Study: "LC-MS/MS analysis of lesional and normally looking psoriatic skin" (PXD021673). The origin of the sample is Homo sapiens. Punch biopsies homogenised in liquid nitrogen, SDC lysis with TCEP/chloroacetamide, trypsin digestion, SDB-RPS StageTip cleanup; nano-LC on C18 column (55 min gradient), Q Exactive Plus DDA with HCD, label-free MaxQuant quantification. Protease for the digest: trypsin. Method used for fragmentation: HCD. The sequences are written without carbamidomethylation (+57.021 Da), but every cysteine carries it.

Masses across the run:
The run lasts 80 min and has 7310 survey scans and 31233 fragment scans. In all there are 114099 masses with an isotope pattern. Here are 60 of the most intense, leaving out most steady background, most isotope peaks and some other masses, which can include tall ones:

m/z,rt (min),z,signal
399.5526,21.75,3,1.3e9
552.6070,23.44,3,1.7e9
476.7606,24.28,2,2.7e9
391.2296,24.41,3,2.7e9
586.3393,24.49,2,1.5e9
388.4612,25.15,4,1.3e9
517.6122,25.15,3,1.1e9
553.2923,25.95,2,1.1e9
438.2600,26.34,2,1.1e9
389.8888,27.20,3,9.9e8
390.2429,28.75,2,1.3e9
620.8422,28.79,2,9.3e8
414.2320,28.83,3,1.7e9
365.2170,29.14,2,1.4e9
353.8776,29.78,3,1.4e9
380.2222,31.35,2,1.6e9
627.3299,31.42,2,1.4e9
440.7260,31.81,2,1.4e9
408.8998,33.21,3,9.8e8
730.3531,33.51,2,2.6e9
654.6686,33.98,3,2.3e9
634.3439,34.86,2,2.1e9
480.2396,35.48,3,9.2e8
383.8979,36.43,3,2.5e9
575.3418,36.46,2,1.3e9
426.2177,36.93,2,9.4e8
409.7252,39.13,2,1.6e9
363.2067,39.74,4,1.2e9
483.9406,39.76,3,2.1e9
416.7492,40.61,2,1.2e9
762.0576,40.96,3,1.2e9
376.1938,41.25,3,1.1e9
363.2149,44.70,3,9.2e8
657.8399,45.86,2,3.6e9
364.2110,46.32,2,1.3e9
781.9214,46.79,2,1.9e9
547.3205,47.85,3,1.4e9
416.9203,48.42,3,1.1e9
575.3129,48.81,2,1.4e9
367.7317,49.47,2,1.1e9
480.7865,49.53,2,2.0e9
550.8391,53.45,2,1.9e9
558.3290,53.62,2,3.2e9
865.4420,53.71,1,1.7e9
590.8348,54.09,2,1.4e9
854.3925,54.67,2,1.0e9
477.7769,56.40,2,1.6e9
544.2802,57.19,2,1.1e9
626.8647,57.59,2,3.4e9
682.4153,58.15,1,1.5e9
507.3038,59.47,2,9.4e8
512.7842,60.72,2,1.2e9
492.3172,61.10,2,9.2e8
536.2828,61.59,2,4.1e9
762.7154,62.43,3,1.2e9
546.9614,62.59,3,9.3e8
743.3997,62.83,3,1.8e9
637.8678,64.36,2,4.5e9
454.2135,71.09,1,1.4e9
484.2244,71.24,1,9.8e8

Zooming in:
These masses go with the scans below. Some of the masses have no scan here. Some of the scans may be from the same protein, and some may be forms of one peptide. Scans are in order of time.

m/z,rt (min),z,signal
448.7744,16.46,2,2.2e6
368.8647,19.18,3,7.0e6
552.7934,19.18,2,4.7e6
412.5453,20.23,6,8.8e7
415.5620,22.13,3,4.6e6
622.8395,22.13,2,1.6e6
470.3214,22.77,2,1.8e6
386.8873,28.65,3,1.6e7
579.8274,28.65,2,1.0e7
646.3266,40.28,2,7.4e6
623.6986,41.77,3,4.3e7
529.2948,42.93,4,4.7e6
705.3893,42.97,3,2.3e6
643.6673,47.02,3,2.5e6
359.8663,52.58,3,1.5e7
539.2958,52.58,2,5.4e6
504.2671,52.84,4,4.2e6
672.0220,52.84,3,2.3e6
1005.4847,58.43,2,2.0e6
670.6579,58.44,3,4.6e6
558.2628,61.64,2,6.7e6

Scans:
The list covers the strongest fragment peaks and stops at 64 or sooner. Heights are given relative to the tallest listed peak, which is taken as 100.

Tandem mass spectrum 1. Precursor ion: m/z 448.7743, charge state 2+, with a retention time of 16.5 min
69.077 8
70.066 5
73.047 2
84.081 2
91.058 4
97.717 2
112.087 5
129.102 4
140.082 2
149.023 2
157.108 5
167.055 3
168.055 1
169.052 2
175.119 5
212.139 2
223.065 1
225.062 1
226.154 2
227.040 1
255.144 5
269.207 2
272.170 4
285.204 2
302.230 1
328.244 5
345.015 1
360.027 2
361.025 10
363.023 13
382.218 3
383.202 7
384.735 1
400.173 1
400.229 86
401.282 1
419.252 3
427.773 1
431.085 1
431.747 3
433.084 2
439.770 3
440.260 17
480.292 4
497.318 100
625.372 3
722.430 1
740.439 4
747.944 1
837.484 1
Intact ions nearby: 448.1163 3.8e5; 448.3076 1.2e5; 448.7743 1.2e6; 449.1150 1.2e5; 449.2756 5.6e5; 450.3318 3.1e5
ID: RKDPKPR - 99%
Assignments:
| m/z | ion |
|---|---|
| 70.066 | imm P |
| 84.081 | imm K-NH3 |
| 112.087 | imm R-NH3 |
| 157.108 | y1-H2O |
| 175.119 | y1 |
| 226.154 | int(PK) |
| 255.144 | y2-NH3 |
| 272.170 | y2 |
| 285.204 | b2 |
| 382.218 | b3-H2O |
| 383.202 | b3-NH3 |
| 400.229 | b3 |
| 439.770 | precursor-H2O++ |
| 440.260 | precursor-NH3++ |
| 480.292 | y4-NH3 |
| 497.318 | y4 |
| 625.372 | b5 |
| 722.430 | b6 |
| 740.439 | y6 |

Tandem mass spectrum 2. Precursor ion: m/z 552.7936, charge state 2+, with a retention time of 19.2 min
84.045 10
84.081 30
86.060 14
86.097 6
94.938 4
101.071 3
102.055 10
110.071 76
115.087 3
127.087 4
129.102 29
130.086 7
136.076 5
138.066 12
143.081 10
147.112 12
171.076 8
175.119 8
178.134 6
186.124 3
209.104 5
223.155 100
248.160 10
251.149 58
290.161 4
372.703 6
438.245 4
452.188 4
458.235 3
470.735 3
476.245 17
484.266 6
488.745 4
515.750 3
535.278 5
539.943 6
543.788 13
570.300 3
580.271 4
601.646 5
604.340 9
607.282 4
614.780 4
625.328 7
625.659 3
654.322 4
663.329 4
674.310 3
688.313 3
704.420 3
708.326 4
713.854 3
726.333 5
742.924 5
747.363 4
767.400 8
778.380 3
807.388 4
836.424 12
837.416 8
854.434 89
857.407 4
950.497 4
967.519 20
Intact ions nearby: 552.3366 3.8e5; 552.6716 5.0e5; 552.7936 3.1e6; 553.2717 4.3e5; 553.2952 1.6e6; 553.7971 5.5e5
ID: HISYKGGNTK - 99%
Assignments:
| m/z | ion |
|---|---|
| 84.081 | imm K-NH3 |
| 86.097 | imm L/I |
| 110.071 | imm H |
| 129.102 | y1-H2O |
| 130.086 | y1-NH3 |
| 136.076 | imm Y |
| 147.112 | y1 |
| 186.124 | int(KG) |
| 223.155 | a2 |
| 248.160 | y2 |
| 251.149 | b2 |
| 458.235 | y5-H2O |
| 470.735 | b9-H2O++ |
| 476.245 | y5 |
| 484.266 | y9++ |
| 543.788 | precursor-H2O++ |
| 604.340 | y6 |
| 767.400 | y7 |
| 836.424 | y8-H2O |
| 837.416 | y8-NH3 |
| 854.434 | y8 |
| 950.497 | y9-NH3 |
| 967.519 | y9 |

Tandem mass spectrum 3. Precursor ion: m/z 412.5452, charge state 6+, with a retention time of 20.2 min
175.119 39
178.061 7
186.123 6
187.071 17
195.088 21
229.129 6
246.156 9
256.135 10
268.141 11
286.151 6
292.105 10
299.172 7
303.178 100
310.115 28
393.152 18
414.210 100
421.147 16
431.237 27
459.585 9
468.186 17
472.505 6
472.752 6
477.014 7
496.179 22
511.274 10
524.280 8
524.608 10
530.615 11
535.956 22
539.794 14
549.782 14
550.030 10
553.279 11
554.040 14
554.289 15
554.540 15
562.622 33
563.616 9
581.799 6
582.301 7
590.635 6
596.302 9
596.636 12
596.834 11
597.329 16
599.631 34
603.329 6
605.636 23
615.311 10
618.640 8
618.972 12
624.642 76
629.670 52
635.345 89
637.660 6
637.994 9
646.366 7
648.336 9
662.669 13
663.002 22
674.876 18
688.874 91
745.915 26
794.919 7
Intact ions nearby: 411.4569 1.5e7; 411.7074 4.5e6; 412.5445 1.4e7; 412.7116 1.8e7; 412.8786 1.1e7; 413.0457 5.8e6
ID: unassigned

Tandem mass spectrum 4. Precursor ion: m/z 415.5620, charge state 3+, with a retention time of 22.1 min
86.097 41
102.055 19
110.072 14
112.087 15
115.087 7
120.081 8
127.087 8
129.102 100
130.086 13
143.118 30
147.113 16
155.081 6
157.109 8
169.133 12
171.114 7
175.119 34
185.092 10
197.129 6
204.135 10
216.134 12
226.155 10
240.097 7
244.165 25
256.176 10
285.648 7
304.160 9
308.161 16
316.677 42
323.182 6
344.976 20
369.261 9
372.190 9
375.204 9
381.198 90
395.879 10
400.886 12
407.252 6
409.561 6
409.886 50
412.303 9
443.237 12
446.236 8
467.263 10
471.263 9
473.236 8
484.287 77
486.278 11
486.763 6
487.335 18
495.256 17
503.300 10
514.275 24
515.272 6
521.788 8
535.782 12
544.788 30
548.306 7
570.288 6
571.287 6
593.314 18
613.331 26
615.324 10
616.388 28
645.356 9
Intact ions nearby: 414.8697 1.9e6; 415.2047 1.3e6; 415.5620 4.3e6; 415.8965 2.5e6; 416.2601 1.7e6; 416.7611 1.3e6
ID: RVLDETARER - 99%
Assignments:
| m/z | ion |
|---|---|
| 86.097 | imm L/I |
| 102.055 | imm E |
| 112.087 | imm R-NH3 |
| 120.081 | b2-NH3++ |
| 157.109 | y1-H2O |
| 175.119 | y1 |
| 256.176 | b2 |
| 304.160 | y2 |
| 308.161 | y5-NH3++ |
| 316.677 | y5++ |
| 369.261 | b3 |
| 372.190 | y6-H2O++ |
| 381.198 | y6++ |
| 409.561 | precursor-H2O+++ |
| 409.886 | precursor-NH3+++ |
| 443.237 | y3-NH3 |
| 467.263 | b4-NH3 |
| 471.263 | b8++ |
| 484.287 | b4 |
| 495.256 | y8++ |
| 514.275 | y4-NH3 |
| 535.782 | b9++ |
| 544.788 | y9++ |
| 613.331 | b5 |
| 615.324 | y5-NH3 |

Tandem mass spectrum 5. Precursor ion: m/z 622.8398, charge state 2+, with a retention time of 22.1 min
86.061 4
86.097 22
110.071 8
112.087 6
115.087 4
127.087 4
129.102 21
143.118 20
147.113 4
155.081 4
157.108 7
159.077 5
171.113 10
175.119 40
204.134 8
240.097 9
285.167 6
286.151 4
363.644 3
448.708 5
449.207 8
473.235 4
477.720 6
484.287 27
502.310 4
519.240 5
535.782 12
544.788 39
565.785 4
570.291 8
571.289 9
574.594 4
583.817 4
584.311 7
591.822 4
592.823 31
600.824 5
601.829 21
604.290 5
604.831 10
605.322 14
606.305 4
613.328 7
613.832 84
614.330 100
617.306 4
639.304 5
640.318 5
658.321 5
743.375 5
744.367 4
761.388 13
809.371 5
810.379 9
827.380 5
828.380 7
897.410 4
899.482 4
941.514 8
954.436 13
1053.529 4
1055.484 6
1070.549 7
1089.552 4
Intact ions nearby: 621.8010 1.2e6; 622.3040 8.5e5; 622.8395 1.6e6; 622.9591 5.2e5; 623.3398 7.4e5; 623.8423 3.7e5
The same neutral mass as scan 4, at another charge and at about the same time. The peaks in common include that scan's b4, b5, b9++, y1 and y9++.
ID: RVLDETARER - 99%
Assignments:
| m/z | ion |
|---|---|
| 86.097 | imm L/I |
| 112.087 | imm R-NH3 |
| 157.108 | y1-H2O |
| 175.119 | y1 |
| 286.151 | y2-H2O |
| 484.287 | b4 |
| 535.782 | b9++ |
| 544.788 | y9++ |
| 613.328 | b5 |
| 613.832 | precursor-H2O++ |
| 614.330 | precursor-NH3++ |
| 743.375 | y6-H2O |
| 744.367 | y6-NH3 |
| 761.388 | y6 |
| 941.514 | b8 |
| 1053.529 | b9-NH3 |
| 1070.549 | b9 |

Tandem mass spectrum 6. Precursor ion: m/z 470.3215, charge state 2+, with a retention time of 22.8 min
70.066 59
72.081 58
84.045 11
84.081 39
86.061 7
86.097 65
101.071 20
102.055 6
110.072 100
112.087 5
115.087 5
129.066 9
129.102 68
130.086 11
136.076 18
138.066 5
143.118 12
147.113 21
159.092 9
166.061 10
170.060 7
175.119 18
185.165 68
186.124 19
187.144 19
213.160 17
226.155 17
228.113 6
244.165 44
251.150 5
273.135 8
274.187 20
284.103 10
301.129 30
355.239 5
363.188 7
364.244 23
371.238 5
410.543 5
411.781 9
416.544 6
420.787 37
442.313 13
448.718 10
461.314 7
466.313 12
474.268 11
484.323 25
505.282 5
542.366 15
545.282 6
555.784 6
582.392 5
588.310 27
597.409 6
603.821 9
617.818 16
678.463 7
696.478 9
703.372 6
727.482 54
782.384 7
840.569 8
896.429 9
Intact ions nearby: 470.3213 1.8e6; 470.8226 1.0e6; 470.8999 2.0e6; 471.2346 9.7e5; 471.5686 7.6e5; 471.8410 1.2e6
ID: VLGKGKLPK - 99%
Assignments:
| m/z | ion |
|---|---|
| 70.066 | imm P |
| 72.081 | imm V |
| 84.081 | imm K-NH3 |
| 86.097 | imm L/I |
| 129.102 | y1-H2O |
| 130.086 | y1-NH3 |
| 147.113 | y1 |
| 185.165 | a2 |
| 186.124 | int(GK) |
| 213.160 | b2 |
| 226.155 | y2-H2O |
| 244.165 | y2 |
| 364.244 | y7++ |
| 371.238 | int(GKGK) |
| 420.787 | y8++ |
| 461.314 | precursor-H2O++ |
| 542.366 | y5 |
| 678.463 | b7-H2O |
| 696.478 | b7 |
| 727.482 | y7 |
| 840.569 | y8 |

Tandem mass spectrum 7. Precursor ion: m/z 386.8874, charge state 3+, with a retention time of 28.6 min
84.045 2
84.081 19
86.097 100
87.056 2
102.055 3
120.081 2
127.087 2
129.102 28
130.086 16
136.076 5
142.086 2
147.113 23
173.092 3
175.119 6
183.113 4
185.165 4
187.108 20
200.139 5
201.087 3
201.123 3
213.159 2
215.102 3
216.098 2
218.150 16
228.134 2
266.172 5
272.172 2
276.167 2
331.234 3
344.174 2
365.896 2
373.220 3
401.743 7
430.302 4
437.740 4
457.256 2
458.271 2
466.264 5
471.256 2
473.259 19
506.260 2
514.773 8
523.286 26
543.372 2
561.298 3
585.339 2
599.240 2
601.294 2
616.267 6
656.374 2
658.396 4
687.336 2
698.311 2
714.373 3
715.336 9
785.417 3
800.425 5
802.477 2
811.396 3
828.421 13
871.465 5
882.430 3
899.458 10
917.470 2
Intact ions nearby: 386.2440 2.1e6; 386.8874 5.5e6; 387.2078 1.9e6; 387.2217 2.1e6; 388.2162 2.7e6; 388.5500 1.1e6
ID: INETRDVLAK - 99%
Assignments:
| m/z | ion |
|---|---|
| 84.045 | imm E-H2O |
| 84.081 | imm K-NH3 |
| 86.097 | imm L/I |
| 87.056 | imm N |
| 102.055 | imm E |
| 129.102 | y1-H2O |
| 130.086 | y1-NH3 |
| 147.113 | y1 |
| 185.165 | int(VL-CO) |
| 187.108 | int(DV-CO) |
| 200.139 | a2 |
| 201.123 | y2-NH3 |
| 213.159 | int(VL) |
| 215.102 | int(DV) |
| 218.150 | y2 |
| 228.134 | b2 |
| 331.234 | y3 |
| 401.743 | y7++ |
| 430.302 | y4 |
| 457.256 | y8-H2O++ |
| 466.264 | y8++ |
| 471.256 | b8++ |
| 514.773 | y9-NH3++ |
| 523.286 | y9++ |
| 800.425 | a7 |
| 802.477 | y7 |
| 811.396 | b7-NH3 |
| 828.421 | b7 |

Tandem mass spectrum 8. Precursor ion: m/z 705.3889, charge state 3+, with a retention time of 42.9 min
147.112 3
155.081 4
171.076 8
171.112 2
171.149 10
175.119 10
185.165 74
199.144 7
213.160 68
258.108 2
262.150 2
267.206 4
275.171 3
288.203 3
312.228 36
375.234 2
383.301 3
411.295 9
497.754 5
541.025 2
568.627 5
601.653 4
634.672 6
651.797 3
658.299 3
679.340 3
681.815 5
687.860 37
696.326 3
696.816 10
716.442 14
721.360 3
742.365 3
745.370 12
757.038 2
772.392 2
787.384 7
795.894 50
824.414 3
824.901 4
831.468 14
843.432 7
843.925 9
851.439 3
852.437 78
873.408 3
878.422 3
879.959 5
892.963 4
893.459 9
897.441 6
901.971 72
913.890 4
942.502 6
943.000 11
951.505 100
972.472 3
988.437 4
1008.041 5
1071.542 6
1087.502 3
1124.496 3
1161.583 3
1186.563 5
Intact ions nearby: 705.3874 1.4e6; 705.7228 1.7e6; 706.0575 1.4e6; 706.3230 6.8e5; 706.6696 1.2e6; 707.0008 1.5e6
ID: VIVVITDGRSQDDVNKISR - 99%
Assignments:
| m/z | ion |
|---|---|
| 171.149 | int(VV-CO) |
| 175.119 | y1 |
| 185.165 | a2 |
| 199.144 | int(VV) |
| 213.160 | b2 |
| 262.150 | y2 |
| 312.228 | b3 |
| 375.234 | y3 |
| 383.301 | a4 |
| 411.295 | b4 |
| 601.653 | y16+++ |
| 634.672 | y17+++ |
| 679.340 | y12-NH3++ |
| 687.860 | y12++ |
| 716.442 | y6 |
| 745.370 | y13++ |
| 787.384 | y14-NH3++ |
| 795.894 | y14++ |
| 831.468 | y7 |
| 843.432 | y15-H2O++ |
| 843.925 | y15-NH3++ |
| 852.437 | y15++ |
| 892.963 | y16-H2O++ |
| 893.459 | y16-NH3++ |
| 901.971 | y16++ |
| 942.502 | y17-H2O++ |
| 943.000 | y17-NH3++ |
| 951.505 | y17++ |
| 1008.041 | y18++ |
| 1161.583 | y10 |

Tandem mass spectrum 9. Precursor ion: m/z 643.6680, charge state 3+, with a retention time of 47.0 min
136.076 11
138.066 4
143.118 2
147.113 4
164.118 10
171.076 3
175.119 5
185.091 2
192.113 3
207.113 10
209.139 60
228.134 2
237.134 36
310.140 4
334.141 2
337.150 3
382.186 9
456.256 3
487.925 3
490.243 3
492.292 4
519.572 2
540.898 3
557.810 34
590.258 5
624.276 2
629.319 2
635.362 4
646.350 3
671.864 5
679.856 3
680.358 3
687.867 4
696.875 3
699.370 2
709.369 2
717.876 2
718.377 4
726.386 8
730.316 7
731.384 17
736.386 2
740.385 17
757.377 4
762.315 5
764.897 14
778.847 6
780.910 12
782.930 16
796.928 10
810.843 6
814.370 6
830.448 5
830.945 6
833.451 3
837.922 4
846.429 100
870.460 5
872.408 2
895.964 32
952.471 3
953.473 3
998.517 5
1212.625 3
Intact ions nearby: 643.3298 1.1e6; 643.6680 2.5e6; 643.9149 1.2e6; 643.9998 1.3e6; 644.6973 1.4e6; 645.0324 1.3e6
ID: HVYGELDVQIQRRPSM via the M+1 peak - 99%
Assignments:
| m/z | ion |
|---|---|
| 136.076 | imm Y |
| 185.091 | int(PS) |
| 209.139 | a2 |
| 228.134 | int(VQ) |
| 237.134 | b2 |
| 334.141 | y3 |
| 382.186 | b3-H2O |
| 490.243 | y4 |
| 557.810 | y9++ |
| 629.319 | y5-NH3 |
| 646.350 | y5 |
| 671.864 | y11++ |
| 736.386 | y12++ |
| 757.377 | y6-NH3 |
| 764.897 | y13++ |
| 814.370 | b7 |
| 837.922 | y14-NH3++ |
| 846.429 | y14++ |
| 870.460 | y7-NH3 |
| 895.964 | y15++ |
| 998.517 | y8-NH3 |

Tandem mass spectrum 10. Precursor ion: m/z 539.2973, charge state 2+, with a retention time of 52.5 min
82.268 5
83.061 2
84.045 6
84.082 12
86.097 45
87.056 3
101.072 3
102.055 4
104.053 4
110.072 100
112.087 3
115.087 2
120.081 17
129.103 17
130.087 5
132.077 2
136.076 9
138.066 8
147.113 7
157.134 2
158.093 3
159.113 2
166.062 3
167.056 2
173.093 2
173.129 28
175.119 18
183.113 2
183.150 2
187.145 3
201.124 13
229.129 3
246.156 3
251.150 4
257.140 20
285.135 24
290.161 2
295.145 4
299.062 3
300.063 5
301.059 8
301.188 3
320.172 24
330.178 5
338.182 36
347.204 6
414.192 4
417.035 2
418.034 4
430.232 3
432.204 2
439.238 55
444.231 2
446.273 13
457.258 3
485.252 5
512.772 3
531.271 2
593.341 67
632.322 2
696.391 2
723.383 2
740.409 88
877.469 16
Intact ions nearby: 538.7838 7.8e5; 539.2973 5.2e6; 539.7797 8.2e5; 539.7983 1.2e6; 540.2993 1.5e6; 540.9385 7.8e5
ID: SLHFFVTAR - 99%
Assignments:
| m/z | ion |
|---|---|
| 86.097 | imm L/I |
| 110.072 | imm H |
| 112.087 | imm R-NH3 |
| 120.081 | imm F |
| 158.093 | y1-NH3 |
| 173.093 | int(TA) |
| 173.129 | a2 |
| 175.119 | y1 |
| 183.113 | b2-H2O |
| 201.124 | b2 |
| 229.129 | y2-NH3 |
| 246.156 | y2 |
| 251.150 | int(LH) |
| 257.140 | int(HF-CO) |
| 285.135 | int(HF) |
| 295.145 | int(FF) |
| 320.172 | b3-H2O |
| 330.178 | y3-NH3 |
| 338.182 | b3 |
| 347.204 | y3 |
| 430.232 | y7-H2O++ |
| 432.204 | int(HFF) |
| 439.238 | y7++ |
| 446.273 | y4 |
| 457.258 | a4 |
| 485.252 | b4 |
| 531.271 | int(HFFV) |
| 593.341 | y5 |
| 632.322 | b5 |
| 723.383 | y6-NH3 |
| 740.409 | y6 |
| 877.469 | y7 |

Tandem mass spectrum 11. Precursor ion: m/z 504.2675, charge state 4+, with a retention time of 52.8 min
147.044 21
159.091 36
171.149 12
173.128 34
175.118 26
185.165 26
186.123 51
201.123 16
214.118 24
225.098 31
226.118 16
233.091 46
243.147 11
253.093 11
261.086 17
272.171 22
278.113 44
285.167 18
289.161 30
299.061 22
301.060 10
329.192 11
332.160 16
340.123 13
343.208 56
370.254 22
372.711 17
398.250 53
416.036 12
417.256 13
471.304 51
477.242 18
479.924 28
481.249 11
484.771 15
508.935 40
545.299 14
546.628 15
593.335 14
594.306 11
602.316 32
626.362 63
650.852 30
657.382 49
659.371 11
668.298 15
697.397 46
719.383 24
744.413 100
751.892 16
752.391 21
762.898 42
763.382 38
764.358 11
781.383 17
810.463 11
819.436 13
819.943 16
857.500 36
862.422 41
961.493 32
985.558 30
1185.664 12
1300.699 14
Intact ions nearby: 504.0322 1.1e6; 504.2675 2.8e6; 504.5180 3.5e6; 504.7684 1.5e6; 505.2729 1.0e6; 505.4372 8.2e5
ID: YNVISHDSIQISWKAPR - 99%
Assignments:
| m/z | ion |
|---|---|
| 159.091 | imm W |
| 173.128 | int(IS-CO) |
| 175.118 | y1 |
| 186.123 | int(NV-CO) |
| 201.123 | int(IS) |
| 214.118 | int(NV) |
| 225.098 | int(SH) |
| 253.093 | int(HD) |
| 261.086 | b2-NH3 |
| 272.171 | y2 |
| 278.113 | b2 |
| 329.192 | y5++ |
| 340.123 | int(SHD) |
| 343.208 | y3 |
| 372.711 | y6++ |
| 471.304 | y4 |
| 479.924 | y12+++ |
| 484.771 | y8-NH3++ |
| 508.935 | y13+++ |
| 546.628 | y14+++ |
| 593.335 | y10++ |
| 650.852 | y11++ |
| 657.382 | y5 |
| 719.383 | y12++ |
| 744.413 | y6 |
| 762.898 | y13++ |
| 819.436 | y14++ |
| 819.943 | y14++ 13C |
| 857.500 | y7 |
| 985.558 | y8 |
| 1185.664 | y10 |
| 1300.699 | y11 |

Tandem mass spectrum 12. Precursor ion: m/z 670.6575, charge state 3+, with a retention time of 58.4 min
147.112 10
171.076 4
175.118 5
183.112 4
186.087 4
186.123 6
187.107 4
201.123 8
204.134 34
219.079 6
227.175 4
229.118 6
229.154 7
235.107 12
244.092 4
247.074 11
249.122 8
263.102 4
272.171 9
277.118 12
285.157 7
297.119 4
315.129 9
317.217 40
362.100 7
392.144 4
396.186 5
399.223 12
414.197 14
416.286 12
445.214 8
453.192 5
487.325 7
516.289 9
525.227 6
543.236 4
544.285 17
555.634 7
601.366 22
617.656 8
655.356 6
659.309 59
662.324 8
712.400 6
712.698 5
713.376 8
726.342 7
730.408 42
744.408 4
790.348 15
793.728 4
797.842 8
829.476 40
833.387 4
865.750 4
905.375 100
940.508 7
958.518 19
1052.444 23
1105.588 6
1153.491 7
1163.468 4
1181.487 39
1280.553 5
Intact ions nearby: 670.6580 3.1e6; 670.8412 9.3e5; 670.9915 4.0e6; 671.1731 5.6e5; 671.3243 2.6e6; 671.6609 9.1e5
ID: SRSNVDMDFEVENAVLGK - 99%
Assignments:
| m/z | ion |
|---|---|
| 147.112 | y1 |
| 186.087 | int(NA) |
| 186.123 | y2-H2O |
| 187.107 | y2-NH3 |
| 201.123 | int(EV-CO) |
| 204.134 | y2 |
| 219.079 | int(DM-CO) |
| 229.118 | int(EV) |
| 235.107 | int(DF-CO) |
| 244.092 | int(EN) |
| 247.074 | int(DM) |
| 249.122 | int(FE-CO) |
| 263.102 | int(DF) |
| 277.118 | int(FE) |
| 285.157 | int(NAV) |
| 297.119 | int(ENA-H2O) |
| 315.129 | int(ENA) |
| 317.217 | y3 |
| 362.100 | int(DMD) |
| 392.144 | int(DFE) |
| 414.197 | int(VENA) |
| 416.286 | y4 |
| 445.214 | b4 |
| 453.192 | b8++ |
| 487.325 | y5 |
| 516.289 | a5 |
| 544.285 | b5 |
| 601.366 | y6 |
| 659.309 | b6 |
| 712.400 | y7-H2O |
| 713.376 | y7-NH3 |
| 730.408 | y7 |
| 790.348 | b7 |
| 797.842 | b14++ |
| 829.476 | y8 |
| 905.375 | b8 |
| 940.508 | y9-H2O |
| 958.518 | y9 |
| 1052.444 | b9 |
| 1105.588 | y10 |
| 1153.491 | a10 |
| 1163.468 | b10-H2O |
| 1181.487 | b10 |
| 1280.553 | b11 |

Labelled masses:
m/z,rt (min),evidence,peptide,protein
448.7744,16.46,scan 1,RKDPKPR,COL14A1
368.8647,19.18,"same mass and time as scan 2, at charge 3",HISYKGGNTK,COL14A1
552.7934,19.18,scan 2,HISYKGGNTK,COL14A1
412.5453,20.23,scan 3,no label,-
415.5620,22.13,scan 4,RVLDETARER,LMNB2
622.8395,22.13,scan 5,RVLDETARER,LMNB2
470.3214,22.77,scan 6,VLGKGKLPK,RPL27A
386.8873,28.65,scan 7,INETRDVLAK,F13A1
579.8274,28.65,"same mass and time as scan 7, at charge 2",INETRDVLAK,F13A1
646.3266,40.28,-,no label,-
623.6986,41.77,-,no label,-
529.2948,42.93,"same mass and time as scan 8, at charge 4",VIVVITDGRSQDDVNKISR,COL14A1
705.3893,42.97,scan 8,VIVVITDGRSQDDVNKISR,COL14A1
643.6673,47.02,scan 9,HVYGELDVQIQRRPSM via the M+1 peak,F13A1
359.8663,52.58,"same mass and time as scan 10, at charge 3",SLHFFVTAR,F13A1
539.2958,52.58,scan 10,SLHFFVTAR,F13A1
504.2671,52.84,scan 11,YNVISHDSIQISWKAPR,COL14A1
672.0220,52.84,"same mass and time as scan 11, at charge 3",YNVISHDSIQISWKAPR,COL14A1
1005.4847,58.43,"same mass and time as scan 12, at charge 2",SRSNVDMDFEVENAVLGK,F13A1
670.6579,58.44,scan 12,SRSNVDMDFEVENAVLGK,F13A1
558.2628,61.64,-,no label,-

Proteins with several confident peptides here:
- Scans 1, 2, 8 and 11: 4 peptides of Collagen alpha-1(XIV) chain (COL14A1, Q05707). These scans cover residues 38-54, 123-129, 1102-1111 and 1137-1155 of its 1796 residues.
- Scans 7, 9, 10 and 12: 4 peptides of Coagulation factor XIII A chain (F13A1, P00488). These scans cover residues 515-532, 604-622 and 717-732 of its 732 residues.